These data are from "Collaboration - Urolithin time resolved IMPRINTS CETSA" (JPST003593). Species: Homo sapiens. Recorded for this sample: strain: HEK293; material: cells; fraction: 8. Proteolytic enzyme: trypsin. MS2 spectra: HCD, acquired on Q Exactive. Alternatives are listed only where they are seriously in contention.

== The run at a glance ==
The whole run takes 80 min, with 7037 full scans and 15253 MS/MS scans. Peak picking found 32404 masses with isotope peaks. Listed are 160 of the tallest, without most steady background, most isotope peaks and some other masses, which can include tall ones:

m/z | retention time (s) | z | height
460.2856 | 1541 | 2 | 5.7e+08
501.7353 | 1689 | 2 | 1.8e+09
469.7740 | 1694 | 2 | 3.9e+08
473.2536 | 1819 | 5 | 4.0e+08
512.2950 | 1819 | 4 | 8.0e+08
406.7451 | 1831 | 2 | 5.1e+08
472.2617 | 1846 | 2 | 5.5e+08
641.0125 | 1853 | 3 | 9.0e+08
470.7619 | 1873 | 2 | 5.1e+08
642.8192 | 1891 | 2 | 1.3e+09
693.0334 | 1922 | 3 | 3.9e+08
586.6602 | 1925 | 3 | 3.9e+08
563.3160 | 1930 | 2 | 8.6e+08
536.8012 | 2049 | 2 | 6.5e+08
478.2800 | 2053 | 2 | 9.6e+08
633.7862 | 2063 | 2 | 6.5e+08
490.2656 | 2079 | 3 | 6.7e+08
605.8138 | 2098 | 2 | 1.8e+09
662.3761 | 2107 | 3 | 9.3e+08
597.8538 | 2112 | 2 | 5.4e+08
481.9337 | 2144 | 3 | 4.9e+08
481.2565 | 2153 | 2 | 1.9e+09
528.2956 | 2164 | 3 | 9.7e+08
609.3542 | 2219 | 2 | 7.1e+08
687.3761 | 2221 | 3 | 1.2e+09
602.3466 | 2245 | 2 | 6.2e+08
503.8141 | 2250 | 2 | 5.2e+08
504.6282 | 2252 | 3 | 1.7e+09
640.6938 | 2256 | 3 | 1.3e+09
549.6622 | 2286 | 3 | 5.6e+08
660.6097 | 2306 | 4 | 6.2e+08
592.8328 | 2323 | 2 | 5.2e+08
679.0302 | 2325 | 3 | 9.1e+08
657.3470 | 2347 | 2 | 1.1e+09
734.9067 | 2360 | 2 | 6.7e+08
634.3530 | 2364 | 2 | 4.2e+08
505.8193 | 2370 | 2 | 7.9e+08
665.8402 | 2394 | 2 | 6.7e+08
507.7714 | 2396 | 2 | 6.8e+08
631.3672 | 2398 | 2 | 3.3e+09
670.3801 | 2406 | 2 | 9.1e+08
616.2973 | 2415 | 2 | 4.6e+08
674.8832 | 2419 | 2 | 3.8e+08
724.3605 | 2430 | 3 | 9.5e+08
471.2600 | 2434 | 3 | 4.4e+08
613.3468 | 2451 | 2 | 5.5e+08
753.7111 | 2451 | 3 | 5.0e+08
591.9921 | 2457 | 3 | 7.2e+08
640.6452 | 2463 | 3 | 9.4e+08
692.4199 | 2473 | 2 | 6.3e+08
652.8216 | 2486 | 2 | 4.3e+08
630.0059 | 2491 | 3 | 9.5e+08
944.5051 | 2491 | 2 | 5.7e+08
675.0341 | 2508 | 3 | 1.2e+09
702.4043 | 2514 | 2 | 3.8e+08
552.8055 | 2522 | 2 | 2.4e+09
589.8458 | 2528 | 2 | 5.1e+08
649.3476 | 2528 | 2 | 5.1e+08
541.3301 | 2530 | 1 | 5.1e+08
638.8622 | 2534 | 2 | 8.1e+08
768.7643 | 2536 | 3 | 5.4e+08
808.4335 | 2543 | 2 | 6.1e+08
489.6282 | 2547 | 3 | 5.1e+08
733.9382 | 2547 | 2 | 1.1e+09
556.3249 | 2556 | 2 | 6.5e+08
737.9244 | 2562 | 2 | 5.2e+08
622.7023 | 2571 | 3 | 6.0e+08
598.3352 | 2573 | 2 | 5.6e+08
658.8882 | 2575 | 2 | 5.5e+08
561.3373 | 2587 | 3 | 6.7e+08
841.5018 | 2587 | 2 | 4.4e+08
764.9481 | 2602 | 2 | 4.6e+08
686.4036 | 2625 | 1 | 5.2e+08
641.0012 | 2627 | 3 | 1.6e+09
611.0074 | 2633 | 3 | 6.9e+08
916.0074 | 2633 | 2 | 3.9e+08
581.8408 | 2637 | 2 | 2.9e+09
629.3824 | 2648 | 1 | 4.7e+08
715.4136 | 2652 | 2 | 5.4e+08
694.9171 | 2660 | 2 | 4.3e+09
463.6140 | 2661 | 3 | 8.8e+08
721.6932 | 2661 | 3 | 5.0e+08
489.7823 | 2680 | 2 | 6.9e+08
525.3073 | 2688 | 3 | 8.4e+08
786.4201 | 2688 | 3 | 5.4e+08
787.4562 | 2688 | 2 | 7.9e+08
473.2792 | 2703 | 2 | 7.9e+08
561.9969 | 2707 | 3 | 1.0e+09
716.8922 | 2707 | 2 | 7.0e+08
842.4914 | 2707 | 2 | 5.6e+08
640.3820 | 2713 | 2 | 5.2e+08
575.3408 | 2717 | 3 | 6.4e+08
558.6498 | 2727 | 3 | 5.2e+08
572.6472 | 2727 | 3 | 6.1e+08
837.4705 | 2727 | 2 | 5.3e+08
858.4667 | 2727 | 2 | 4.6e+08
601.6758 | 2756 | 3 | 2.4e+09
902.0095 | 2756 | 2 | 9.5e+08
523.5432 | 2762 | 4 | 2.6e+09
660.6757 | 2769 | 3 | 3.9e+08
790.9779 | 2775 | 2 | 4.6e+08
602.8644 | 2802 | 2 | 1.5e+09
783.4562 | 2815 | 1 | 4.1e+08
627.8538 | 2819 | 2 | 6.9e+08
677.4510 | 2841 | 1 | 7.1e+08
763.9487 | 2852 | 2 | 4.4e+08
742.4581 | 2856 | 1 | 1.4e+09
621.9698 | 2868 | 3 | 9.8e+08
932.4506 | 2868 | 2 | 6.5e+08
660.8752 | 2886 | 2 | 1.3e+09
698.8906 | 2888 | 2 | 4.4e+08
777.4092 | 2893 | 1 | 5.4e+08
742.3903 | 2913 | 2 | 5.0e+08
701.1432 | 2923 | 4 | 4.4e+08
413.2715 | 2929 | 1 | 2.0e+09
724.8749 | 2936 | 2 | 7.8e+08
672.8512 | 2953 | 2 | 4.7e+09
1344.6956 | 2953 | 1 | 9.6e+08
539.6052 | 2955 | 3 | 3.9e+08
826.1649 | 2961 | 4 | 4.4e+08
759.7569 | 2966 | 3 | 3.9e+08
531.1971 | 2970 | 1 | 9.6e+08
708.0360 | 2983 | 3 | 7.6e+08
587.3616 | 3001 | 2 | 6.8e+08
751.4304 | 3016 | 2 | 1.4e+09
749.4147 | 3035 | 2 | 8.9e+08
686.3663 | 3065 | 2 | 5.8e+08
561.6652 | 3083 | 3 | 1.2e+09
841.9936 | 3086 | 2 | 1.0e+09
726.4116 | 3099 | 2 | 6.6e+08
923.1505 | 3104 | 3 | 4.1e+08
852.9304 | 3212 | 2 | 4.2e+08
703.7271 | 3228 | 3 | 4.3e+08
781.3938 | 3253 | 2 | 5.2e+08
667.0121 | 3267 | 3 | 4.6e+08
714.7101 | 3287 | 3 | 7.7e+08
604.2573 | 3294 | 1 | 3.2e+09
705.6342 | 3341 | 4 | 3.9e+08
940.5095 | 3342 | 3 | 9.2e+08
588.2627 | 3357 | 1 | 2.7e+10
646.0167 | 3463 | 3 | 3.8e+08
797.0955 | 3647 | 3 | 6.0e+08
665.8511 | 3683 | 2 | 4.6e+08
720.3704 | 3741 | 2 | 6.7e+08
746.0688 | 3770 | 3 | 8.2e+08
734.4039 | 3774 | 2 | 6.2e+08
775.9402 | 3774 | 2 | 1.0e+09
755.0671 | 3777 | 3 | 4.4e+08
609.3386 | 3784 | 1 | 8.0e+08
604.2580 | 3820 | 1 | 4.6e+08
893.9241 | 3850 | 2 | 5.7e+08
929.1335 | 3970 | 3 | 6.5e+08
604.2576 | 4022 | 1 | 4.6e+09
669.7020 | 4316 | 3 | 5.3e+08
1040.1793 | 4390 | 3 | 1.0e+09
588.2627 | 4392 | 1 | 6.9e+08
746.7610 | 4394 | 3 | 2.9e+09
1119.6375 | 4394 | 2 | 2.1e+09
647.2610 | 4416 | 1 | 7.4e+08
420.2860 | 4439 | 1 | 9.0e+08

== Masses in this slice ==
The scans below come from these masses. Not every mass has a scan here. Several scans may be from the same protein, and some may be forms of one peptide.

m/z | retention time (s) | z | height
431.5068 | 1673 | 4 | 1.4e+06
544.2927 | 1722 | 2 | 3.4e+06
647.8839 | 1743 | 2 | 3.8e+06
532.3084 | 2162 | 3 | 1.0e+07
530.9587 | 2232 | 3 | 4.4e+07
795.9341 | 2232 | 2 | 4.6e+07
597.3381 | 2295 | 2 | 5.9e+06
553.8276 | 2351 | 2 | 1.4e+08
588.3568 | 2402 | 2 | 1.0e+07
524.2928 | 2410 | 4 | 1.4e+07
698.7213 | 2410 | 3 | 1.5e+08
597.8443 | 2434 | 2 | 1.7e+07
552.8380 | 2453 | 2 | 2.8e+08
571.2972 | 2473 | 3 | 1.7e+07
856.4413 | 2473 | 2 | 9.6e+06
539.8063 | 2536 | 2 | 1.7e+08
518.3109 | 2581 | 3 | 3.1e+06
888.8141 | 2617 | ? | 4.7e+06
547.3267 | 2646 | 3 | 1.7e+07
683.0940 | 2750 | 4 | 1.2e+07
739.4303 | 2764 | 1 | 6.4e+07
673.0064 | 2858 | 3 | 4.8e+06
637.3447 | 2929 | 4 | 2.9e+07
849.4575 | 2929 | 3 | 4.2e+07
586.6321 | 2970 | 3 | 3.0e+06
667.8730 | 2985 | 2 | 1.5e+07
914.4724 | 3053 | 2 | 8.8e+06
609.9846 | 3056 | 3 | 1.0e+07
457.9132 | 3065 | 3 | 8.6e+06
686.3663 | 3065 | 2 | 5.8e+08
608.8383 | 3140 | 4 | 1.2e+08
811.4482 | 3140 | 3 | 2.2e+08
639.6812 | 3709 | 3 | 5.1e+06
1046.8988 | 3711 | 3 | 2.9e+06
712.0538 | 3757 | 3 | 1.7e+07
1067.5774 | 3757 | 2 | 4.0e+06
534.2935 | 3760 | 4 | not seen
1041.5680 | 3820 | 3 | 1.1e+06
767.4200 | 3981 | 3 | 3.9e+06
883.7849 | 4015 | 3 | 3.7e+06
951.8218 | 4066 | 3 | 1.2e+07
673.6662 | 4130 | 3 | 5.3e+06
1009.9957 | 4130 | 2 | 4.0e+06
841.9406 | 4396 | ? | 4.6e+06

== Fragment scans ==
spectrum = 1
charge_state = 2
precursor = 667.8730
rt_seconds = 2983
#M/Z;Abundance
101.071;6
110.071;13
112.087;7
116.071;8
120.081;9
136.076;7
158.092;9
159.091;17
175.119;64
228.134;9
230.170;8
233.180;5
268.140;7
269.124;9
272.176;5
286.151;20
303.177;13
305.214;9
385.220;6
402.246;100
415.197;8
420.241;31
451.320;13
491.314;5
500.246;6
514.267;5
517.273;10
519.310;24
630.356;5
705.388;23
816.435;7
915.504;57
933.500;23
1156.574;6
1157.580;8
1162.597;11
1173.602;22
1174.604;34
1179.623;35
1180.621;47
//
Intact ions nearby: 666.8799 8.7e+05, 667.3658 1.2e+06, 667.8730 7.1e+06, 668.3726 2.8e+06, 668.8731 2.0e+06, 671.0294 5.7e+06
Likeliest peptide: (tmtpro)-DVWIDVQR, near certain, 99%
Source protein: Cytoplasmic dynein 1 heavy chain 1 (DYNC1H1, Q14204)
Matched peaks:
mz,ion
175.119,y1
303.177,y2
402.246,y3
517.273,y4
630.356,y5
816.435,y6
915.504,y7
420.241,b1
519.310,b2
705.388,b3
933.500,b5
158.092,y1-NH3
286.151,y2-NH3
385.220,y3-NH3
500.246,y4-NH3
491.314,a2
228.134,int(VQ)
415.197,int(WID)
514.267,int(VWID)
101.071,Q immonium
112.087,R-NH3 immonium
159.091,W immonium
305.214,intact tag

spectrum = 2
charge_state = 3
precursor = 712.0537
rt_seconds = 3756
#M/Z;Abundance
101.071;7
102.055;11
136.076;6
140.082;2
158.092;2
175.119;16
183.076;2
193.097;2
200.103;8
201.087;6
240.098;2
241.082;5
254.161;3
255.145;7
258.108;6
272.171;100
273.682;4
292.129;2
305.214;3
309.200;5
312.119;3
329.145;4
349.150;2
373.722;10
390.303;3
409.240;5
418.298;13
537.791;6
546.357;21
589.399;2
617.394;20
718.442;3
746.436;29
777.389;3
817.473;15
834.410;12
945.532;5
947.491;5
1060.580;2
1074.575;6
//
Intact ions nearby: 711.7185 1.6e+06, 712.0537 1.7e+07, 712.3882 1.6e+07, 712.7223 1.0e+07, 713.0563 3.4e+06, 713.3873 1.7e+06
Likeliest peptide: (tmtpro)-LQAEAQELLGYQVDPR, near certain, 99%
Source protein: Large ribosomal subunit protein mL64 (GADD45GIP1, Q8TAE8)
Matched peaks:
mz,ion
175.119,y1
272.171,y2
777.389,y6
834.410,y7
947.491,y8
1060.580,y9
418.298,b1
546.357,b2
617.394,b3
746.436,b4
817.473,b5
945.532,b6
1074.575,b7
158.092,y1-NH3
254.161,y2-H2O
255.145,y2-NH3
390.303,a1
589.399,a3
718.442,a4
183.076,int(AE-H2O)
200.103,int(QA)
201.087,int(AE)
240.098,int(QE-H2O)
258.108,int(QE)
292.129,int(YQ)
329.145,int(QAE)
349.150,int(GYQ)
101.071,Q immonium
102.055,E immonium
136.076,Y immonium
305.214,intact tag

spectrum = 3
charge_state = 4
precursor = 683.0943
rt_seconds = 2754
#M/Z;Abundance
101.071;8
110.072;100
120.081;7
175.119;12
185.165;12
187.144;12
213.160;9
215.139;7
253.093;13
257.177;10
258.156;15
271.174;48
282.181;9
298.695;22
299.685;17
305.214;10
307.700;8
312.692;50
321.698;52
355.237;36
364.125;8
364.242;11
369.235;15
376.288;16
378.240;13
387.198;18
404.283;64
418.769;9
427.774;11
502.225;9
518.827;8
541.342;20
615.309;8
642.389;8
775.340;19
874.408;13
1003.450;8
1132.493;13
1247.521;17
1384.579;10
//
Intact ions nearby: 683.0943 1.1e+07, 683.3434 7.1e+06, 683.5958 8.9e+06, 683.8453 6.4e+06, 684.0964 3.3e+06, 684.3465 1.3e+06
Likeliest peptide: (tmtpro)-VHTIVISVQHDEEVC(cam)LDEM(ox)R, very likely, 90%
Source protein: S-adenosylmethionine synthase isoform type-2 (MAT2A, P31153)
Matched peaks:
mz,ion
175.119,y1
404.283,b1
541.342,b2
271.174,b2 2+
642.389,b3
321.698,b3 2+
378.240,b4 2+
427.774,b5 2+
258.156,y2-CH4SO
387.198,y3-CH4SO
502.225,y4-CH4SO
615.309,y5-CH4SO
775.340,y6-CH4SO
874.408,y7-CH4SO
1003.450,y8-CH4SO
1132.493,y9-CH4SO
1247.521,y10-CH4SO
1384.579,y11-CH4SO
312.692,b3-H2O 2+
369.235,b4-H2O 2+
418.769,b5-H2O 2+
518.827,b7-H2O 2+
376.288,a1
185.165,int(IV-CO)
187.144,int(TI-CO)
213.160,int(IV)
215.139,int(TI)
253.093,int(HD)
101.071,Q immonium
110.072,H immonium
305.214,intact tag

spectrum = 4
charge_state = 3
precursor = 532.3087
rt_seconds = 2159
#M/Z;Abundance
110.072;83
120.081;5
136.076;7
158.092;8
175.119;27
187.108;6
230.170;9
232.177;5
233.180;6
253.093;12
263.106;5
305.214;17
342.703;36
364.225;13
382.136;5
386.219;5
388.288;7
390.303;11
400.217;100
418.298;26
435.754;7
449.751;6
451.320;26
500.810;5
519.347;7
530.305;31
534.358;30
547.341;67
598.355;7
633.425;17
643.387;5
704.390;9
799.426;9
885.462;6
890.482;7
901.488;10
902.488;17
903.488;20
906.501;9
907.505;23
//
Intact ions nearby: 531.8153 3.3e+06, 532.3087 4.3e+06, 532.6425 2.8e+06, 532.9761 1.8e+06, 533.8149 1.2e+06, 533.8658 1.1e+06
Likeliest peptide: (tmtpro)-IEHDVVM(ox)K(tmtpro), near certain, 99%
Source protein: Leydig cell tumor 10 kDa protein homolog (C19orf53, Q9UNZ5)
Matched peaks:
mz,ion
451.320,y1
598.355,y2
418.298,b1
547.341,b2
342.703,b3 2+
799.426,b4
400.217,b4 2+
449.751,b5 2+
534.358,y2-CH4SO
633.425,y3-CH4SO
390.303,a1
519.347,a2
253.093,int(HD)
382.136,int(EHD)
110.072,H immonium
305.214,intact tag

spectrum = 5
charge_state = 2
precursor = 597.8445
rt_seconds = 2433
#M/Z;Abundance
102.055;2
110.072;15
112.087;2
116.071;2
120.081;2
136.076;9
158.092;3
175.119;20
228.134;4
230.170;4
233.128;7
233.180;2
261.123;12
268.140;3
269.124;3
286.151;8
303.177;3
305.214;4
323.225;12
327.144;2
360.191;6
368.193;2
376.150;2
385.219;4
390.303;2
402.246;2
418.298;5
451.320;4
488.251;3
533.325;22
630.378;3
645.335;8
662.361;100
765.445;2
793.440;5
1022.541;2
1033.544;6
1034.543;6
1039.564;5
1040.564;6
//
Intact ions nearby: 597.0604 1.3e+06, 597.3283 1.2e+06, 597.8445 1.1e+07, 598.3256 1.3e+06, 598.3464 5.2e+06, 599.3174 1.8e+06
Likeliest peptide: (tmtpro)-LDPYVQR, near certain, 99%
Source protein: Cytoplasmic dynein 1 heavy chain 1 (DYNC1H1, Q14204)
Matched peaks:
mz,ion
175.119,y1
303.177,y2
402.246,y3
662.361,y5
418.298,b1
533.325,b2
630.378,b3
793.440,b4
158.092,y1-NH3
286.151,y2-NH3
385.219,y3-NH3
645.335,y5-NH3
390.303,a1
765.445,a4
228.134,int(VQ)
233.128,int(PY-CO)
261.123,int(PY)
360.191,int(PYV)
376.150,int(DPY)
488.251,int(PYVQ)
112.087,R-NH3 immonium
136.076,Y immonium
305.214,intact tag

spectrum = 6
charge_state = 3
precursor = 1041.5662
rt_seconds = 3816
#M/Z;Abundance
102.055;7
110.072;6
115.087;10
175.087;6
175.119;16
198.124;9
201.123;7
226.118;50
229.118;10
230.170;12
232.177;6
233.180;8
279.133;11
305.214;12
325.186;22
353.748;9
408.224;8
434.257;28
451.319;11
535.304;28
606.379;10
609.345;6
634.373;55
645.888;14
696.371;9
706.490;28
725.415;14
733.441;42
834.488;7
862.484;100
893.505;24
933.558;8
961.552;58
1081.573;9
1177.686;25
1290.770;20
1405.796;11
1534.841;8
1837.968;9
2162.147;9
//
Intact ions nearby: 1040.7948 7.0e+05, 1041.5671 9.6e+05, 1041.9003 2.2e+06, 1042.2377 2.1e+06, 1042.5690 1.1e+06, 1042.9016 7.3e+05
Likeliest peptide: (tmtpro)-ETVVEVPQVTW(ox)EDIGGLEDVK(tmtpro)R, likely, 70% / something else, long shot, 30%
Source protein: Transitional endoplasmic reticulum ATPase (VCP, P55072), if the peptide is right
Matched peaks:
mz,ion
175.119,y1
706.490,y3
353.748,y3 2+
1177.686,y8
1290.770,y9
645.888,y9 2+
1405.796,y10
1534.841,y11
1837.968,y13
2162.147,y16
1081.573,y16 2+
434.257,b1
535.304,b2
634.373,b3
733.441,b4
862.484,b5
961.552,b6
606.379,a3
834.488,a5
933.558,a6
198.124,int(PQ-CO)
201.123,int(TV)
226.118,int(PQ)
229.118,int(VE)
325.186,int(VPQ)
102.055,E immonium
305.214,intact tag

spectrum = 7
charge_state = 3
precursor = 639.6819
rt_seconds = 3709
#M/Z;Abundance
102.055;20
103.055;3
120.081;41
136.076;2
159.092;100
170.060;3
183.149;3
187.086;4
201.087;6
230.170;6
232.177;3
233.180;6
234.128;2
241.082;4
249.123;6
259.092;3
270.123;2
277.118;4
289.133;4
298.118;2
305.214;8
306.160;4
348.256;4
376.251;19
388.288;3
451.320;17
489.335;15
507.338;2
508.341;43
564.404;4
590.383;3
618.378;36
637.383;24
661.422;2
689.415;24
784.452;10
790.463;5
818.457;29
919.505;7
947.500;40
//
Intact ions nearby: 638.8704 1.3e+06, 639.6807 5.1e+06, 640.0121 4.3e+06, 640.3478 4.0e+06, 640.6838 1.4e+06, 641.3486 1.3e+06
Likeliest peptide: (tmtpro)-ALEAEEWFEGK(tmtpro), near certain, 99%
Source protein: Coronin-1C (CORO1C, Q9ULV4)
Matched peaks:
mz,ion
451.320,y1
508.341,y2
637.383,y3
784.452,y4
376.251,b1
489.335,b2
618.378,b3
689.415,b4
818.457,b5
947.500,b6
348.256,a1
590.383,a3
661.422,a4
790.463,a5
919.505,a6
201.087,int(EA)
241.082,int(EE-H2O)
249.123,int(FE-CO)
259.092,int(EE)
277.118,int(FE)
102.055,E immonium
120.081,F immonium
159.092,W immonium
305.214,intact tag

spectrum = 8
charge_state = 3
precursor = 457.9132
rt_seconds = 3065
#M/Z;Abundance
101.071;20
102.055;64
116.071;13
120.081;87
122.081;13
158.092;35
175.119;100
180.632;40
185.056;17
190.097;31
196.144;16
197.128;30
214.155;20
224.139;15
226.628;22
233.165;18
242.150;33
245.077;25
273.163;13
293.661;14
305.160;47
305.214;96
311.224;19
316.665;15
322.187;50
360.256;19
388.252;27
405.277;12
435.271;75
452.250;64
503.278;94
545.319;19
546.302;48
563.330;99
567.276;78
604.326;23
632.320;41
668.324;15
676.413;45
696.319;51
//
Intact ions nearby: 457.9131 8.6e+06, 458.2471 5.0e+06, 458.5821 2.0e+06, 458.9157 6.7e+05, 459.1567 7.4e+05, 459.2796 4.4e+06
Likeliest peptide: (tmtpro)-M(ox)DELQLFR, near certain, 99%
Source protein: Transitional endoplasmic reticulum ATPase (VCP, P55072)
Matched peaks:
mz,ion
175.119,y1
322.187,y2
435.271,y3
563.330,y4
676.413,y5
452.250,b1
567.276,b2
696.319,b3
158.092,y1-NH3
305.160,y2-NH3
545.319,y4-H2O
546.302,y4-NH3
503.278,b2-CH4SO
632.320,b3-CH4SO
668.324,a3
214.155,int(LQ-CO)
242.150,int(LQ)
245.077,int(DE)
101.071,Q immonium
102.055,E immonium
120.081,F immonium
305.214,intact tag

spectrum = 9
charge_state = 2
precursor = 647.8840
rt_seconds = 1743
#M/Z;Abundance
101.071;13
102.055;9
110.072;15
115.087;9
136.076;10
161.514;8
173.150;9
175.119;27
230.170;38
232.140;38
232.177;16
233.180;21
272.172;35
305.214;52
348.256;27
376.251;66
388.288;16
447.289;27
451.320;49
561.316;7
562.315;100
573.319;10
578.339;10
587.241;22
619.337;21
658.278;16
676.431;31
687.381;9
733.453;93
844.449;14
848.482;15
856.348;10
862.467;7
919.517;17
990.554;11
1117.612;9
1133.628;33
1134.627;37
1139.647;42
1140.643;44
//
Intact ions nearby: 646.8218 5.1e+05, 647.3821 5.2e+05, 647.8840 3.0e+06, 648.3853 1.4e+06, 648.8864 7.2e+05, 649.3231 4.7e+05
Likeliest peptide: (tmtpro)-AADGPQK(tmtpro), near certain, 99%
Source protein: Ribosomal RNA small subunit methyltransferase NEP1 (EMG1, Q92979)
Matched peaks:
mz,ion
451.320,y1
676.431,y3
733.453,y4
848.482,y5
919.517,y6
376.251,b1
447.289,b2
562.315,b3
619.337,b4
844.449,b6
348.256,a1
101.071,Q immonium
305.214,intact tag

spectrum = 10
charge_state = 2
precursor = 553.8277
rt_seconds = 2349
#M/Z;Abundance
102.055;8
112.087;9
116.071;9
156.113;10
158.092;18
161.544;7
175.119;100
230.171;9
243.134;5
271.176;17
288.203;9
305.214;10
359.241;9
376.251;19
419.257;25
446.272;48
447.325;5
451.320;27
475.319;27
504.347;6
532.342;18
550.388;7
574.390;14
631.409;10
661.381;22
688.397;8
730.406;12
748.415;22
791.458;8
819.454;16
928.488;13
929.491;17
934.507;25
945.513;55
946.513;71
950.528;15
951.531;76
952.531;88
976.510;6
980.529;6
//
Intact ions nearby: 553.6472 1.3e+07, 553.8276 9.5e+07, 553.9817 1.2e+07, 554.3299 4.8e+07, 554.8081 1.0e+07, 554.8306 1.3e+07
Likeliest peptide: (tmtpro)-NLESALR, near certain, 99%
Source protein: Cytoplasmic dynein 1 heavy chain 1 (DYNC1H1, Q14204)
Matched peaks:
mz,ion
175.119,y1
288.203,y2
359.241,y3
446.272,y4
688.397,y6
419.257,b1
532.342,b2
661.381,b3
748.415,b4
819.454,b5
158.092,y1-NH3
271.176,y2-NH3
730.406,b4-H2O
504.347,a2
791.458,a5
102.055,E immonium
112.087,R-NH3 immonium
305.214,intact tag

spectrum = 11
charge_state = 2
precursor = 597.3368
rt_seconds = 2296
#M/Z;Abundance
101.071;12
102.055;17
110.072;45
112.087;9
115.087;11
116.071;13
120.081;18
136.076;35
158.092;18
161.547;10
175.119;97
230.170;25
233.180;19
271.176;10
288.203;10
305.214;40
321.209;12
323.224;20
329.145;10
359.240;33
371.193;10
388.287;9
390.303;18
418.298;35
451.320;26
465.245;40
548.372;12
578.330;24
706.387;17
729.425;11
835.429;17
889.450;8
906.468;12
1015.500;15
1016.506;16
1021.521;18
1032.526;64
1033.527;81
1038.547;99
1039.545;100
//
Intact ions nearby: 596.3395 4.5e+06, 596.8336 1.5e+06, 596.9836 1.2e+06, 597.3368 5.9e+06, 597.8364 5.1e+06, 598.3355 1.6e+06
Likeliest peptide: (tmtpro)-C(cam)IQEALR, near certain, 99%
Source protein: Cytoplasmic dynein 1 heavy chain 1 (DYNC1H1, Q14204)
Matched peaks:
mz,ion
175.119,y1
288.203,y2
359.240,y3
729.425,y6
465.245,b1
578.330,b2
706.387,b3
835.429,b4
906.468,b5
158.092,y1-NH3
271.176,y2-NH3
329.145,int(QEA)
371.193,int(IQE)
101.071,Q immonium
102.055,E immonium
112.087,R-NH3 immonium
305.214,intact tag

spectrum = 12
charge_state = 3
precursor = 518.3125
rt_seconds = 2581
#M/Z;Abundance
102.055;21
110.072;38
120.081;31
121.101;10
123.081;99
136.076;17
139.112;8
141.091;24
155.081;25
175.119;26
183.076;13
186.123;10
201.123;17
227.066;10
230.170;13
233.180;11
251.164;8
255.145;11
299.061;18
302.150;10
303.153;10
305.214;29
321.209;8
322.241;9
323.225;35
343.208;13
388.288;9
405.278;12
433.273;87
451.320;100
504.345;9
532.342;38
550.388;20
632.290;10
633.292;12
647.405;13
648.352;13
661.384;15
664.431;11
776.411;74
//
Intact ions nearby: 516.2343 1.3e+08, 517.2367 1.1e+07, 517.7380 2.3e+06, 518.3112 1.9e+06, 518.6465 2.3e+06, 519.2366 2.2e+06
Likeliest peptide: (tmtpro)-QVEDLNVK(tmtpro), near certain, 99%
Source protein: Hyaluronan mediated motility receptor (HMMR, O75330)
Matched peaks:
mz,ion
451.320,y1
550.388,y2
664.431,y3
433.273,b1
532.342,b2
661.384,b3
776.411,b4
647.405,y3-NH3
405.278,a1
504.345,a2
102.055,E immonium
305.214,intact tag

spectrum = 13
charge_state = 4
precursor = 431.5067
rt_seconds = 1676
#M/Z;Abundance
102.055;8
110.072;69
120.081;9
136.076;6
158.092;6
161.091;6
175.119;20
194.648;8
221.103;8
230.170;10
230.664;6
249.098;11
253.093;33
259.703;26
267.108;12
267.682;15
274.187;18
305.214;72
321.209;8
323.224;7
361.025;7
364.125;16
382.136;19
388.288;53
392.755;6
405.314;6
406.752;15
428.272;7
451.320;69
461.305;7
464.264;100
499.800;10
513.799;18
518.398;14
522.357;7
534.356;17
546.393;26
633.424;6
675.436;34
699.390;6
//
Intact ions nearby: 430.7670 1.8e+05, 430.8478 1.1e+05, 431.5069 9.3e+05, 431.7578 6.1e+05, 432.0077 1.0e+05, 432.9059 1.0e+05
Compared with scan 4, the neutral mass is about 128.09 Da heavier. Recurring here: that scan's y1. Moved by the same mass, divided by the ion's charge: scan 4's b1 to 546.393 (b2 here), b2 to 675.436 (b3 here), b3 2+ to 406.752 (b4 2+ here), b4 2+ to 464.264 (b5 2+ here), b5 2+ to 513.799 (b6 2+ here).
Likeliest peptide: K(tmtpro)IEHDVVM(ox)K(tmtpro), likely, 70% / (tmtpro)-KIEHDVVM(ox)K(tmtpro), long shot, 15% / something else, long shot, 15%
Localization is not certain.
Source protein: Leydig cell tumor 10 kDa protein homolog (C19orf53, Q9UNZ5)
Matched peaks under the best match:
mz,ion
451.320,y1
546.393,b2
675.436,b3
406.752,b4 2+
464.264,b5 2+
513.799,b6 2+
534.356,y2-CH4SO
633.424,y3-CH4SO
405.314,a1
518.398,a2
249.098,int(EH-H2O)
253.093,int(HD)
267.108,int(EH)
364.125,int(EHD-H2O)
382.136,int(EHD)
102.055,E immonium
110.072,H immonium
305.214,intact tag

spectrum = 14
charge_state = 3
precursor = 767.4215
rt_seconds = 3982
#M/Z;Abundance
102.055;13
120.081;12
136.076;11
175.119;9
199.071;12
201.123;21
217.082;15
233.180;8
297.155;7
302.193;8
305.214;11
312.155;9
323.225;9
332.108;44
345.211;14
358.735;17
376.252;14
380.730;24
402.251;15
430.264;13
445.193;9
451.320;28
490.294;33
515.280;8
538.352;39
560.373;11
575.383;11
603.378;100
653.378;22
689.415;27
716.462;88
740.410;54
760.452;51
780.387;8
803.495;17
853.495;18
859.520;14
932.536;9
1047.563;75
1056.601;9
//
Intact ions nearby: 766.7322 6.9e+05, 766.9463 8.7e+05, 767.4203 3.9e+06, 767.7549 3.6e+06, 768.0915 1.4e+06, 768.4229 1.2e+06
Likeliest peptide: (tmtpro)-ANLISEDIESAISDSK(tmtpro), near certain, 99%
Source protein: Epidermal growth factor receptor kinase substrate 8 (EPS8, Q12929)
Matched peaks:
mz,ion
451.320,y1
538.352,y2
653.378,y3
740.410,y4
853.495,y5
376.252,b1
490.294,b2
603.378,b3
716.462,b4
803.495,b5
932.536,b6
1047.563,b7
575.383,a3
199.071,int(SE-H2O)
201.123,int(IS)
217.082,int(SE)
332.108,int(SED)
445.193,int(ISED)
102.055,E immonium
305.214,intact tag

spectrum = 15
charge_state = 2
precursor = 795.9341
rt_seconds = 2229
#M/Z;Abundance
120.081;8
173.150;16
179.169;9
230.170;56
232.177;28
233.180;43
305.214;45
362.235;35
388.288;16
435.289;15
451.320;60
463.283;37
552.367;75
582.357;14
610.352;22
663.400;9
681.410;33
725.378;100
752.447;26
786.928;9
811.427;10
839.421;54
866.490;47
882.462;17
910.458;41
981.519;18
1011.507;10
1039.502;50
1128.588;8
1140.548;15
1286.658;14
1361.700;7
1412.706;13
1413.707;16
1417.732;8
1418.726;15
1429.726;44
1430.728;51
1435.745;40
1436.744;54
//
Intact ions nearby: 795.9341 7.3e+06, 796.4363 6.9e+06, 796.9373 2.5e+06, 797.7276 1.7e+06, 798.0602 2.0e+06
Likeliest peptide: (tmtpro)-GTFDNAETK(tmtpro), near certain, 99%
Source protein: Cytoplasmic dynein 1 heavy chain 1 (DYNC1H1, Q14204)
Matched peaks:
mz,ion
451.320,y1
552.367,y2
681.410,y3
752.447,y4
866.490,y5
981.519,y6
1128.588,y7
362.235,b1
463.283,b2
610.352,b3
725.378,b4
839.421,b5
910.458,b6
1039.502,b7
1140.548,b8
663.400,y3-H2O
435.289,a2
582.357,a3
811.427,a5
882.462,a6
1011.507,a7
786.928,precursor-H2O 2+
120.081,F immonium
305.214,intact tag

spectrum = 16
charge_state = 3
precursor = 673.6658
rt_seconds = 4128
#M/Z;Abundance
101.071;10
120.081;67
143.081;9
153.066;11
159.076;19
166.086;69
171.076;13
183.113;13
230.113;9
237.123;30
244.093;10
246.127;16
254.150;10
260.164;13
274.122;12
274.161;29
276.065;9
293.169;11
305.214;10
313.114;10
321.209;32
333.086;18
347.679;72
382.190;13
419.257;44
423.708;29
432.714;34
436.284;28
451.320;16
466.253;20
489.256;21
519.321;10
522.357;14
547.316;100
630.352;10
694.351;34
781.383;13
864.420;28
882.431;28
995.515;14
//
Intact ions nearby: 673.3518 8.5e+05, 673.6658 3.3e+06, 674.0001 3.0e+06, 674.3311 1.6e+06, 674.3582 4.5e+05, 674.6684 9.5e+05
Likeliest peptide: (tmtpro)-NQM(ox)STIAGDC(cam)LLSAAF, near certain, 99%
Source protein: Cytoplasmic dynein 1 heavy chain 1 (DYNC1H1, Q14204)
Matched peaks:
mz,ion
166.086,y1
237.123,y2
419.257,b1
547.316,b2
694.351,b3
781.383,b4
882.431,b5
995.515,b6
630.352,b3-CH4SO
864.420,b5-H2O
519.321,a2
143.081,int(AA)
159.076,int(SA)
230.113,int(SAA)
244.093,int(AGD)
246.127,int(C(cam)L-CO)
274.122,int(C(cam)L)
276.065,int(DC(cam))
333.086,int(GDC(cam))
101.071,Q immonium
120.081,F immonium
305.214,intact tag

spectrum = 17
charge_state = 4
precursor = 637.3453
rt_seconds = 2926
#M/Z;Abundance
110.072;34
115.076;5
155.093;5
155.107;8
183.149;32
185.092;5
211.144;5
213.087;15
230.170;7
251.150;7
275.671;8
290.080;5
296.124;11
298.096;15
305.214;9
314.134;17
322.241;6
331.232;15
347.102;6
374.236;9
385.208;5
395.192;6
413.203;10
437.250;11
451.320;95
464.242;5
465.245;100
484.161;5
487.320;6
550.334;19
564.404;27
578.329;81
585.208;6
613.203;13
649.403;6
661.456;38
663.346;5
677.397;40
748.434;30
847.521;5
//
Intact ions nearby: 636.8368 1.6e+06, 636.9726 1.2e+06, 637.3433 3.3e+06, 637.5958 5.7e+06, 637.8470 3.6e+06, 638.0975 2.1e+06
Likeliest peptide: (tmtpro)-C(cam)IVAPDTVIHC(cam)EGEPIK(tmtpro), near certain, 99%
Source protein: Transitional endoplasmic reticulum ATPase (VCP, P55072)
Matched peaks:
mz,ion
451.320,y1
564.404,y2
661.456,y3
331.232,y3 2+
847.521,y5
465.245,b1
578.329,b2
677.397,b3
748.434,b4
437.250,a1
550.334,a2
649.403,a3
183.149,int(PI-CO)
185.092,int(PD-CO)
211.144,int(PI)
213.087,int(PD)
251.150,int(IH)
290.080,int(C(cam)E)
296.124,int(PDT-H2O)
298.096,int(HC(cam))
314.134,int(PDT)
347.102,int(C(cam)EG)
413.203,int(PDTV)
484.161,int(HC(cam)EG)
663.346,int(PDTVIH)
110.072,H immonium
305.214,intact tag

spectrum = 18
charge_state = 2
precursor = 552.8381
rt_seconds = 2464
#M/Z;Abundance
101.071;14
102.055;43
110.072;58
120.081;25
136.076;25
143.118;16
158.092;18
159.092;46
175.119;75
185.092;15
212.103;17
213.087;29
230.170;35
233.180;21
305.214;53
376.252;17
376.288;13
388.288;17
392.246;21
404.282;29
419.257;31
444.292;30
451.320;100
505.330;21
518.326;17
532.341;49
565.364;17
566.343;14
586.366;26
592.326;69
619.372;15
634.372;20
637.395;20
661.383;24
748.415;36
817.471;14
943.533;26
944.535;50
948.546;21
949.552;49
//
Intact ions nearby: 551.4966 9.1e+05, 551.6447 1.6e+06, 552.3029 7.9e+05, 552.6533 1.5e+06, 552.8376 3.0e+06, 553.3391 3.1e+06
Likeliest peptide: (tmtpro)-NLEVGIR, very likely, 95%
Source protein: Leydig cell tumor 10 kDa protein homolog (C19orf53, Q9UNZ5)
Matched peaks:
mz,ion
175.119,y1
444.292,y4
419.257,b1
532.341,b2
661.383,b3
817.471,b5
158.092,y1-NH3
102.055,E immonium
305.214,intact tag

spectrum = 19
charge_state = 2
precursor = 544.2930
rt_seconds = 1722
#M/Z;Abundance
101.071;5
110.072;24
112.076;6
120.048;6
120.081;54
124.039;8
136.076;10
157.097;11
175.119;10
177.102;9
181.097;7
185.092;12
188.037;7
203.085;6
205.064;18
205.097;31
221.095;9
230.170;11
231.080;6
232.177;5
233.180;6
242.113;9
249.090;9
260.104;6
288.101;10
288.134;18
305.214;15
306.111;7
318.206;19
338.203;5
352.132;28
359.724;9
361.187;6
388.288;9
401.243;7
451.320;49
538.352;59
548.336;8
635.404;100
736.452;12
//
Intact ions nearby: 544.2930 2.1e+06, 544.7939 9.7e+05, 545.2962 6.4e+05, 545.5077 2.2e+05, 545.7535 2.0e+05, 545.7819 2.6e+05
Likeliest peptide: FGM(ox)TPSK(tmtpro), near certain, 99%
Source protein: Transitional endoplasmic reticulum ATPase (VCP, P55072)
Matched peaks:
mz,ion
451.320,y1
538.352,y2
635.404,y3
736.452,y4
205.097,b2
352.132,b3
359.724,y4-H2O 2+
288.134,b3-CH4SO
177.102,a2
157.097,int(PS-CO)
185.092,int(PS)
205.064,int(GM(ox))
221.095,int(M(ox)T-CO)
231.080,int(M(ox)T-H2O)
249.090,int(M(ox)T)
288.101,int(GM(ox)T-H2O)
306.111,int(GM(ox)T)
120.081,F immonium
305.214,intact tag

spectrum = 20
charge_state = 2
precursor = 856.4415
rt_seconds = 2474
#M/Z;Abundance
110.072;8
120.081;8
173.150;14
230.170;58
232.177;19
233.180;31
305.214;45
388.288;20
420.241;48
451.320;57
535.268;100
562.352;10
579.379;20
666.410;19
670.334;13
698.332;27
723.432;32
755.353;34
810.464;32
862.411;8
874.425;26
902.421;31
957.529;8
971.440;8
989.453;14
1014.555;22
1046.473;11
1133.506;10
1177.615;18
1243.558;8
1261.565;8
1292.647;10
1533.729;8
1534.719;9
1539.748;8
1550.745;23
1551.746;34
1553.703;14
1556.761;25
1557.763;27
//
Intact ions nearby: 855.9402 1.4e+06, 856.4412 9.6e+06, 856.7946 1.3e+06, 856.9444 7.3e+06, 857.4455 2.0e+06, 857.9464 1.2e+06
Likeliest peptide: (tmtpro)-DDYGFSGSQK(tmtpro), near certain, 99%
Source protein: Serine/threonine-protein kinase WNK1 (WNK1, Q9H4A3)
Matched peaks:
mz,ion
451.320,y1
579.379,y2
666.410,y3
723.432,y4
810.464,y5
957.529,y6
1014.555,y7
1177.615,y8
1292.647,y9
420.241,b1
535.268,b2
698.332,b3
755.353,b4
902.421,b5
989.453,b6
1046.473,b7
1133.506,b8
1261.565,b9
562.352,y2-NH3
971.440,b6-H2O
1243.558,b9-H2O
670.334,a3
874.425,a5
120.081,F immonium
305.214,intact tag

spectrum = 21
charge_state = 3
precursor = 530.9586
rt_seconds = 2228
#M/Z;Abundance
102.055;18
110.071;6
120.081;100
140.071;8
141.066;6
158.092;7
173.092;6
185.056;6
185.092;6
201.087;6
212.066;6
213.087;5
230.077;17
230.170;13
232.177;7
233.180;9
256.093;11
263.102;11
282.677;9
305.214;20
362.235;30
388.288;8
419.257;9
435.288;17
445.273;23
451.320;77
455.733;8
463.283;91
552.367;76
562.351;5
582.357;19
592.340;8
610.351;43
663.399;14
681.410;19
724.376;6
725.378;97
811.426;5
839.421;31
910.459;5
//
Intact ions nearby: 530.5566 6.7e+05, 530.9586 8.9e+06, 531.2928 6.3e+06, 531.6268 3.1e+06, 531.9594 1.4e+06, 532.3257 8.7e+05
Same neutral mass as scan 15, at another charge and at about the same time. Shared peaks include scan 15's b2, b3, b4, b5, b6, y1, y2 and y3.
Likeliest peptide: (tmtpro)-GTFDNAETK(tmtpro), near certain, 99%
Source protein: Cytoplasmic dynein 1 heavy chain 1 (DYNC1H1, Q14204)
Matched peaks:
mz,ion
451.320,y1
552.367,y2
681.410,y3
362.235,b1
463.283,b2
610.351,b3
725.378,b4
839.421,b5
910.459,b6
663.399,y3-H2O
445.273,b2-H2O
592.340,b3-H2O
435.288,a2
582.357,a3
811.426,a5
173.092,int(AE-CO)
201.087,int(AE)
230.077,int(DN)
263.102,int(FD)
102.055,E immonium
120.081,F immonium
305.214,intact tag

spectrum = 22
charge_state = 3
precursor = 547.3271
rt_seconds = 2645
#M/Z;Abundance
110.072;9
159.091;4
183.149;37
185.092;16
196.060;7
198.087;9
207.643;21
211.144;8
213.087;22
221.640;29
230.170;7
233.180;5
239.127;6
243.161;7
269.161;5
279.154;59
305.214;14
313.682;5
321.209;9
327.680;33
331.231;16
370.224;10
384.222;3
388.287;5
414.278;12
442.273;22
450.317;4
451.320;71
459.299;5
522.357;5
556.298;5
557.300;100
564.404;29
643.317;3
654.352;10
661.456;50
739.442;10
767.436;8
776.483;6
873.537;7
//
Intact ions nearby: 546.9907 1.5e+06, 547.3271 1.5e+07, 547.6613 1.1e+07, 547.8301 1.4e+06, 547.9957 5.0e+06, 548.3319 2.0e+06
Likeliest peptide: (tmtpro)-HDPLPDPLK(tmtpro), near certain, 99%
Source protein: Microtubule-associated protein 1S (MAP1S, Q66K74)
Matched peaks:
mz,ion
451.320,y1
564.404,y2
661.456,y3
331.231,y3 2+
776.483,y4
873.537,y5
442.273,b1
221.640,b1 2+
557.300,b2
279.154,b2 2+
654.352,b3
327.680,b3 2+
767.436,b4
384.222,b4 2+
414.278,a1
739.442,a4
183.149,int(PL-CO)
185.092,int(DP-CO)
211.144,int(PL)
213.087,int(DP)
110.072,H immonium
305.214,intact tag

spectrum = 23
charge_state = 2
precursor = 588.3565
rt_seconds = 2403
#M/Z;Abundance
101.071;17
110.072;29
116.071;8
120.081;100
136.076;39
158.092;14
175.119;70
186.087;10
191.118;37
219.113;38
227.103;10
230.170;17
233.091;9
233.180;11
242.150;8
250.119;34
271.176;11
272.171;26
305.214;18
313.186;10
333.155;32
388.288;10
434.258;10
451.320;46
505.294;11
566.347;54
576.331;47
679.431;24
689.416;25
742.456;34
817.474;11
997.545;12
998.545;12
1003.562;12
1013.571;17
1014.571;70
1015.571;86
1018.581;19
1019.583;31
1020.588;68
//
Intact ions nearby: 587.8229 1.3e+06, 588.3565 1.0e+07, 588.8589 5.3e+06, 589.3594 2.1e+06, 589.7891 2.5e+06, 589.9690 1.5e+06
Likeliest peptide: (tmtpro)-EAALQAIR, near certain, 99%
Source protein: Transitional endoplasmic reticulum ATPase (VCP, P55072)
Matched peaks:
mz,ion
175.119,y1
742.456,y7
434.258,b1
505.294,b2
576.331,b3
689.416,b4
817.474,b5
158.092,y1-NH3
271.176,y2-NH3
313.186,int(ALQ)
101.071,Q immonium
305.214,intact tag

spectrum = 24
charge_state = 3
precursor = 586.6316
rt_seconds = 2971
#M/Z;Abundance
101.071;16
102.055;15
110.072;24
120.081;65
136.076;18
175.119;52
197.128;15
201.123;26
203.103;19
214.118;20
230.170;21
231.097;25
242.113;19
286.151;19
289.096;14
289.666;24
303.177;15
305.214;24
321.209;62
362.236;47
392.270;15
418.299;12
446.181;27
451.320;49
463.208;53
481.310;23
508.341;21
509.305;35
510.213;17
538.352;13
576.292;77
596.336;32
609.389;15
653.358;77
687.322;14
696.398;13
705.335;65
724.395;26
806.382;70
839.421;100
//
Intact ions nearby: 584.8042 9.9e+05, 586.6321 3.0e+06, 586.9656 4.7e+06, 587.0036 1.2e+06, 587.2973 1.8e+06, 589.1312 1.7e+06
Likeliest peptide: (tmtpro)-GFSGADLTEIC(cam)QR, near certain, 99%
Source protein: Transitional endoplasmic reticulum ATPase (VCP, P55072)
Matched peaks:
mz,ion
175.119,y1
303.177,y2
463.208,y3
576.292,y4
705.335,y5
806.382,y6
362.236,b1
509.305,b2
596.336,b3
653.358,b4
724.395,b5
839.421,b6
286.151,y2-NH3
446.181,y3-NH3
687.322,y5-H2O
481.310,a2
696.398,a5
203.103,int(TE-CO)
231.097,int(TE)
289.096,int(C(cam)Q)
101.071,Q immonium
102.055,E immonium
120.081,F immonium
305.214,intact tag

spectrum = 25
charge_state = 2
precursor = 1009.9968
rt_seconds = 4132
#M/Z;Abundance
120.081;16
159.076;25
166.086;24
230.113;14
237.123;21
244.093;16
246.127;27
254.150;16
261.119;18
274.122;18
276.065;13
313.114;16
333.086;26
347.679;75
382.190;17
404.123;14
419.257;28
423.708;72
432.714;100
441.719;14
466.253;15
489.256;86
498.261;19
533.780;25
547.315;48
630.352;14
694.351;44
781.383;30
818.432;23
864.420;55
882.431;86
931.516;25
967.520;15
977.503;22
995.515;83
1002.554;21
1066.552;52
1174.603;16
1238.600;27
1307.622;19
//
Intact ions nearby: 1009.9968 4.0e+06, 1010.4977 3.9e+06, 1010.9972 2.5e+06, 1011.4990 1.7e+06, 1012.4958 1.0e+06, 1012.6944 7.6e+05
Same neutral mass as scan 16, at another charge and at about the same time. Recurring here: that scan's b1, b2, b3, b4, b5, b6, y1 and y2.
Likeliest peptide: (tmtpro)-NQM(ox)STIAGDC(cam)LLSAAF, near certain, 99%
Source protein: Cytoplasmic dynein 1 heavy chain 1 (DYNC1H1, Q14204)
Matched peaks:
mz,ion
166.086,y1
237.123,y2
419.257,b1
547.315,b2
694.351,b3
781.383,b4
882.431,b5
995.515,b6
1066.552,b7
1238.600,b9
1307.622,y13-H2O
630.352,b3-CH4SO
818.432,b5-CH4SO
864.420,b5-H2O
931.516,b6-CH4SO
977.503,b6-H2O
1002.554,b7-CH4SO
1174.603,b9-CH4SO
967.520,a6
159.076,int(SA)
230.113,int(SAA)
244.093,int(AGD)
246.127,int(C(cam)L-CO)
274.122,int(C(cam)L)
276.065,int(DC(cam))
333.086,int(GDC(cam))
404.123,int(AGDC(cam))
120.081,F immonium

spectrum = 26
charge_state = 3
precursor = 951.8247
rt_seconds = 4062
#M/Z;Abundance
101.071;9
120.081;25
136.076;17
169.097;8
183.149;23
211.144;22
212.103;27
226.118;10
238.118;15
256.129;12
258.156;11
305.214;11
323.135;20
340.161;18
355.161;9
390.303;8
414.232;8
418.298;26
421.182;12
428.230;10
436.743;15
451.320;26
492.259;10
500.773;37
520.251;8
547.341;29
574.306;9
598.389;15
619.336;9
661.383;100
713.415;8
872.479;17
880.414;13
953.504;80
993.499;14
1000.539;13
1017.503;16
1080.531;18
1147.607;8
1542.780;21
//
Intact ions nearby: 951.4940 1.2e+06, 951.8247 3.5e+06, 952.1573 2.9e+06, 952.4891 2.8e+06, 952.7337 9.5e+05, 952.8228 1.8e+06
Likeliest peptide: (tmtpro)-ANEM(ox)NISPASLASLYEEDFK(tmtpro), very likely, 90%
Source protein: Probable cysteine--tRNA ligase, mitochondrial (CARS2, Q9HA77)
Matched peaks:
mz,ion
451.320,y1
598.389,y2
713.415,y3
619.336,b3
880.414,b5
993.499,b6
1080.531,b7
238.118,int(SPA-H2O)
256.129,int(SPA)
120.081,F immonium
136.076,Y immonium
305.214,intact tag

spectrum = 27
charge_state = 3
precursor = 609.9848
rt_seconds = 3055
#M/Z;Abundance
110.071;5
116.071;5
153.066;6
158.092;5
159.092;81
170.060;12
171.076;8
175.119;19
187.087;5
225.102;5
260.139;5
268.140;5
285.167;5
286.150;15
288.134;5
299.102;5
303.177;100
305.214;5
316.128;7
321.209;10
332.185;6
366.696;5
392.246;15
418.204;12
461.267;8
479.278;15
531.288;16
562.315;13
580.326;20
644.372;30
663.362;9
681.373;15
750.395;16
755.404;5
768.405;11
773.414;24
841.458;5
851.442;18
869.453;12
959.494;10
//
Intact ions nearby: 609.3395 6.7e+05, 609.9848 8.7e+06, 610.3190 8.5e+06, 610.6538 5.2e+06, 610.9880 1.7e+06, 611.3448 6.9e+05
Likeliest peptide: (tmtpro)-SSTTSTWELLDQR, near certain, 99%
Source protein: Probable cysteine--tRNA ligase, mitochondrial (CARS2, Q9HA77)
Matched peaks:
mz,ion
175.119,y1
303.177,y2
418.204,y3
531.288,y4
644.372,y5
773.414,y6
959.494,y7
392.246,b1
479.278,b2
580.326,b3
681.373,b4
768.405,b5
869.453,b6
158.092,y1-NH3
285.167,y2-H2O
286.150,y2-NH3
755.404,y6-H2O
461.267,b2-H2O
562.315,b3-H2O
663.362,b4-H2O
750.395,b5-H2O
851.442,b6-H2O
841.458,a6
260.139,int(TW-CO)
288.134,int(TW)
316.128,int(WE)
159.092,W immonium
305.214,intact tag

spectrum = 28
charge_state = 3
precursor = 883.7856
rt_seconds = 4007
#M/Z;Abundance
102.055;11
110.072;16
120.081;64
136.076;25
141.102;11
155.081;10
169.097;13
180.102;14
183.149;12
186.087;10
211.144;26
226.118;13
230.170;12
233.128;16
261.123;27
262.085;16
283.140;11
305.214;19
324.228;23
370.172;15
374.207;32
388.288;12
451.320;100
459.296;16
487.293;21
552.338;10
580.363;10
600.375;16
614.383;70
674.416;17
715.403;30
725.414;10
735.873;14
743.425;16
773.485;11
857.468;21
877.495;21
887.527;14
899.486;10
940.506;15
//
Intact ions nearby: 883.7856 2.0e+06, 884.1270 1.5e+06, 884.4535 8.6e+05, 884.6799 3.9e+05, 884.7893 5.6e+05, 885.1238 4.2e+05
Likeliest peptide: YPLIIDPSGQATEFIM(ox)NEYK(tmtpro), near certain, 99%
Source protein: Cytoplasmic dynein 1 heavy chain 1 (DYNC1H1, Q14204)
Matched peaks:
mz,ion
451.320,y1
614.383,y2
743.425,y3
857.468,y4
261.123,b2
374.207,b3
487.293,b4
600.375,b5
715.403,b6
899.486,b8
725.414,y3-H2O
940.506,y5-CH4SO
233.128,a2
459.296,a4
183.149,int(PL-CO)
186.087,int(GQ)
211.144,int(PL)
262.085,int(M(ox)N)
324.228,int(PLI)
370.172,int(PSGQ)
552.338,int(PLIID)
102.055,E immonium
120.081,F immonium
136.076,Y immonium
305.214,intact tag

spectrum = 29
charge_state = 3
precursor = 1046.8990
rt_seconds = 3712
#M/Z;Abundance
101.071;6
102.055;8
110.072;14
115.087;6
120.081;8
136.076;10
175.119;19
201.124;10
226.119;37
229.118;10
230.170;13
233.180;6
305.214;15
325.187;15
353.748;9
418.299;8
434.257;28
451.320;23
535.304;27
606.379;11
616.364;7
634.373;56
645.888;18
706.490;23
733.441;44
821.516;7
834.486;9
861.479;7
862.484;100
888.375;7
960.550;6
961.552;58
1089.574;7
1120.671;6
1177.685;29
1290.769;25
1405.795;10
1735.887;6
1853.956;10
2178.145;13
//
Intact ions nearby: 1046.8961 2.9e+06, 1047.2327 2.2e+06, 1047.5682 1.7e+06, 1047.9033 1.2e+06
Likeliest peptide: (tmtpro)-ETVVEVPQVTW(diox)EDIGGLEDVK(tmtpro)R, very likely, 85% / something else, long shot, 15%
Source protein: Transitional endoplasmic reticulum ATPase (VCP, P55072)
Matched peaks:
mz,ion
175.119,y1
706.490,y3
353.748,y3 2+
821.516,y4
1120.671,y7
1177.685,y8
1290.769,y9
645.888,y9 2+
1405.795,y10
1853.956,y13
2178.145,y16
1089.574,y16 2+
434.257,b1
535.304,b2
634.373,b3
733.441,b4
862.484,b5
961.552,b6
1735.887,y12-NH3
616.364,b3-H2O
606.379,a3
834.486,a5
201.124,int(TV)
226.119,int(PQ)
229.118,int(VE)
325.187,int(VPQ)
101.071,Q immonium
102.055,E immonium
305.214,intact tag

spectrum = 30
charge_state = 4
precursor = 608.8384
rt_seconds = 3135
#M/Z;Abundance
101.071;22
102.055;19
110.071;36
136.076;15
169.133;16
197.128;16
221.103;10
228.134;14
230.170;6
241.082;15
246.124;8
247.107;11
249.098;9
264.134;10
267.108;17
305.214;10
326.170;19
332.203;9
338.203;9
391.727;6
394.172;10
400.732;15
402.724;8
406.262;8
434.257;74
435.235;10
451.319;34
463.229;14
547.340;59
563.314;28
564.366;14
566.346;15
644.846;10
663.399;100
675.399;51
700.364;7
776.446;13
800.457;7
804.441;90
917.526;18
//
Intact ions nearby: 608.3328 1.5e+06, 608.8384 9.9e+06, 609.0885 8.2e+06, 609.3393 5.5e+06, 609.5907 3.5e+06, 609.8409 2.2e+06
Likeliest peptide: (tmtpro)-ELQELVQYPVEHPDK(tmtpro), near certain, 99%
Source protein: Transitional endoplasmic reticulum ATPase (VCP, P55072)
Matched peaks:
mz,ion
451.319,y1
566.346,y2
663.399,y3
332.203,y3 2+
800.457,y4
400.732,y4 2+
563.314,y7 2+
644.846,y8 2+
434.257,b1
547.340,b2
675.399,b3
804.441,b4
917.526,b5
391.727,y4-H2O 2+
700.364,y9-NH3 2+
406.262,a1
776.446,a4
169.133,int(PV-CO)
197.128,int(PV)
228.134,int(VQ)
249.098,int(EH-H2O)
267.108,int(EH)
326.170,int(PVE)
463.229,int(PVEH)
101.071,Q immonium
102.055,E immonium
110.071,H immonium
136.076,Y immonium
305.214,intact tag

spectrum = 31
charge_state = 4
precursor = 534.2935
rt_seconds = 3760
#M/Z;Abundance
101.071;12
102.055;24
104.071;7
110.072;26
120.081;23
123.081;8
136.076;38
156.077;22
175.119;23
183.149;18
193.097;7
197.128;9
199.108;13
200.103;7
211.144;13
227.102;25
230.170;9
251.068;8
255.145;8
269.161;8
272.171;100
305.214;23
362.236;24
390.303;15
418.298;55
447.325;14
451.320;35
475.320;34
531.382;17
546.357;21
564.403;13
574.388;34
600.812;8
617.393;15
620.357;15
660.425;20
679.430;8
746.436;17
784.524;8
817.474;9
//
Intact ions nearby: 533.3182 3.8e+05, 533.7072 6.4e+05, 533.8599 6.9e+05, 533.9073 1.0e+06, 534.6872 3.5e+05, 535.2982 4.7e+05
The same neutral mass as scan 2, at another charge and at about the same time. Shared peaks include that scan's b1, b2, b3, b4, b5, y1 and y2.
Likeliest peptide: (tmtpro)-LQAEAQELLGYQVDPR, very likely, 90%
Source protein: Large ribosomal subunit protein mL64 (GADD45GIP1, Q8TAE8)
Matched peaks:
mz,ion
175.119,y1
272.171,y2
418.298,b1
546.357,b2
617.393,b3
746.436,b4
817.474,b5
255.145,y2-NH3
390.303,a1
101.071,Q immonium
102.055,E immonium
136.076,Y immonium
305.214,intact tag

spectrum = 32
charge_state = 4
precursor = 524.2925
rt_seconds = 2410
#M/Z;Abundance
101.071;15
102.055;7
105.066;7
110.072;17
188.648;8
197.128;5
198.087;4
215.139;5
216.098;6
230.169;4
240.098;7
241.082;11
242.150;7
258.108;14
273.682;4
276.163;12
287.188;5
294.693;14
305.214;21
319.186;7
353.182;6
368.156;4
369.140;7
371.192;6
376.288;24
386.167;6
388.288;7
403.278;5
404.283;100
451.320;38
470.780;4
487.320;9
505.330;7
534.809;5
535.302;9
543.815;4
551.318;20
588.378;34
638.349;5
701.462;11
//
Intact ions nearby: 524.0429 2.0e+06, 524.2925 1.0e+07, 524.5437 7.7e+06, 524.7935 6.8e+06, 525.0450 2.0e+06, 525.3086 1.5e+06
Likeliest peptide: (tmtpro)-VM(ox)SQEIQEQLHK(tmtpro), near certain, 99%
Source protein: Cytoplasmic dynein 1 heavy chain 1 (DYNC1H1, Q14204)
Matched peaks:
mz,ion
451.320,y1
588.378,y2
294.693,y2 2+
701.462,y3
543.815,y6 2+
404.283,b1
551.318,b2
638.349,b3
470.780,y5-H2O 2+
534.809,y6-H2O 2+
535.302,y6-NH3 2+
487.320,b2-CH4SO
376.288,a1
198.087,int(SQ-H2O)
216.098,int(SQ)
240.098,int(QE-H2O)
242.150,int(IQ)
258.108,int(QE)
353.182,int(QEI-H2O)
368.156,int(QEQ-H2O)
371.192,int(QEI)
386.167,int(QEQ)
101.071,Q immonium
102.055,E immonium
110.072,H immonium
305.214,intact tag

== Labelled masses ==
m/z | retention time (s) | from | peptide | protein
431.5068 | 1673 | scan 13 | K(tmtpro)IEHDVVM(ox)K(tmtpro) (site uncertain) | C19orf53
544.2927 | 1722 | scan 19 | FGM(ox)TPSK(tmtpro) | VCP
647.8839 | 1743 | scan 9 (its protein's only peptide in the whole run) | (tmtpro)-AADGPQK(tmtpro) | EMG1 (rests on one peptide)
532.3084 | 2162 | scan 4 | (tmtpro)-IEHDVVM(ox)K(tmtpro) | C19orf53
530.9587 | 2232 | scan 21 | (tmtpro)-GTFDNAETK(tmtpro) | DYNC1H1
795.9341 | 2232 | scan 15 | (tmtpro)-GTFDNAETK(tmtpro) | DYNC1H1
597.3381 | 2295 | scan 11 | (tmtpro)-C(cam)IQEALR | DYNC1H1
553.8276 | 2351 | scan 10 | (tmtpro)-NLESALR | DYNC1H1
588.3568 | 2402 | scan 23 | (tmtpro)-EAALQAIR | VCP
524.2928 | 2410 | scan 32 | (tmtpro)-VM(ox)SQEIQEQLHK(tmtpro) | DYNC1H1
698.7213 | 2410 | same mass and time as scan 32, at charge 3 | (tmtpro)-VM(ox)SQEIQEQLHK(tmtpro) | DYNC1H1
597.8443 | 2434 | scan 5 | (tmtpro)-LDPYVQR | DYNC1H1
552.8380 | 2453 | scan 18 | (tmtpro)-NLEVGIR | C19orf53
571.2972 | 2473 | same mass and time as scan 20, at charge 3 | (tmtpro)-DDYGFSGSQK(tmtpro) | WNK1
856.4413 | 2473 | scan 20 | (tmtpro)-DDYGFSGSQK(tmtpro) | WNK1
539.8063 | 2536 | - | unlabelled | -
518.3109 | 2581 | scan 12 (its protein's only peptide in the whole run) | (tmtpro)-QVEDLNVK(tmtpro) | HMMR (rests on one peptide)
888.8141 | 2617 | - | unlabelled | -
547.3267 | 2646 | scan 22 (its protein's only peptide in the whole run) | (tmtpro)-HDPLPDPLK(tmtpro) | MAP1S (rests on one peptide)
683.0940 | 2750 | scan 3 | (tmtpro)-VHTIVISVQHDEEVC(cam)LDEM(ox)R | MAT2A
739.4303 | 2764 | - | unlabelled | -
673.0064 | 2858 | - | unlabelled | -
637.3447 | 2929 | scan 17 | (tmtpro)-C(cam)IVAPDTVIHC(cam)EGEPIK(tmtpro) | VCP
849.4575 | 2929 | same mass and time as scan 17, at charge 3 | (tmtpro)-C(cam)IVAPDTVIHC(cam)EGEPIK(tmtpro) | VCP
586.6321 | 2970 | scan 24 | (tmtpro)-GFSGADLTEIC(cam)QR | VCP
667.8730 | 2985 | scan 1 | (tmtpro)-DVWIDVQR | DYNC1H1
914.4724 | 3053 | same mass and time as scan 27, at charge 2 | (tmtpro)-SSTTSTWELLDQR | CARS2
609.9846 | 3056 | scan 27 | (tmtpro)-SSTTSTWELLDQR | CARS2
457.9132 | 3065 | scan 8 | (tmtpro)-M(ox)DELQLFR | VCP
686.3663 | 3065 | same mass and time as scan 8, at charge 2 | (tmtpro)-M(ox)DELQLFR | VCP
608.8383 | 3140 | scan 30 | (tmtpro)-ELQELVQYPVEHPDK(tmtpro) | VCP
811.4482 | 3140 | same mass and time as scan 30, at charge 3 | (tmtpro)-ELQELVQYPVEHPDK(tmtpro) | VCP
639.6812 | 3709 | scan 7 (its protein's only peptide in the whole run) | (tmtpro)-ALEAEEWFEGK(tmtpro) | CORO1C (rests on one peptide)
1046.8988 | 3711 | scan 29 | (tmtpro)-ETVVEVPQVTW(diox)EDIGGLEDVK(tmtpro)R | VCP
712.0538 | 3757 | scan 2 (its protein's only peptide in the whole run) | (tmtpro)-LQAEAQELLGYQVDPR | GADD45GIP1 (rests on one peptide)
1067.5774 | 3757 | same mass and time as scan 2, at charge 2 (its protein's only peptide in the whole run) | (tmtpro)-LQAEAQELLGYQVDPR | GADD45GIP1 (rests on one peptide)
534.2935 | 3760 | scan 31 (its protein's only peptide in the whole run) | (tmtpro)-LQAEAQELLGYQVDPR | GADD45GIP1 (rests on one peptide)
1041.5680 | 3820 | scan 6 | (tmtpro)-ETVVEVPQVTW(ox)EDIGGLEDVK(tmtpro)R (uncertain) | VCP, if the peptide is right
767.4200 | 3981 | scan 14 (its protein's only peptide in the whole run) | (tmtpro)-ANLISEDIESAISDSK(tmtpro) | EPS8 (rests on one peptide)
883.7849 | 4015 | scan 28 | YPLIIDPSGQATEFIM(ox)NEYK(tmtpro) | DYNC1H1
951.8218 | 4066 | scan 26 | (tmtpro)-ANEM(ox)NISPASLASLYEEDFK(tmtpro) | CARS2
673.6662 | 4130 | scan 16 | (tmtpro)-NQM(ox)STIAGDC(cam)LLSAAF | DYNC1H1
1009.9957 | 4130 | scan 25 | (tmtpro)-NQM(ox)STIAGDC(cam)LLSAAF | DYNC1H1
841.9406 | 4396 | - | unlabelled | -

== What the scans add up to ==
- Scans 1, 5, 10, 11, 15, 16, 21, 25, 28 and 32: 8 peptides of Cytoplasmic dynein 1 heavy chain 1 (DYNC1H1, Q14204). These scans cover residues 829-835, 1091-1099, 1535-1542, 1977-1983, 3255-3266, 3498-3513, 3586-3605 and 3622-3628 of its 4646 residues.
- Scans 4, 13 and 18: 3 peptides of Leydig cell tumor 10 kDa protein homolog (C19orf53, Q9UNZ5). These scans cover residues 52-58 and 60-68 of its 99 residues.
- Scans 8, 17, 19, 23, 24, 29 and 30: 7 peptides of Transitional endoplasmic reticulum ATPase (VCP, P55072). These scans cover residues 46-53, 174-190, 417-424, 466-502, 506-512 and 681-693 of its 806 residues. Scan 6 may belong here too.
- Scans 26 and 27: 2 peptides of Probable cysteine--tRNA ligase, mitochondrial (CARS2, Q9HA77). These scans cover residues 129-148 and 544-556 of its 564 residues.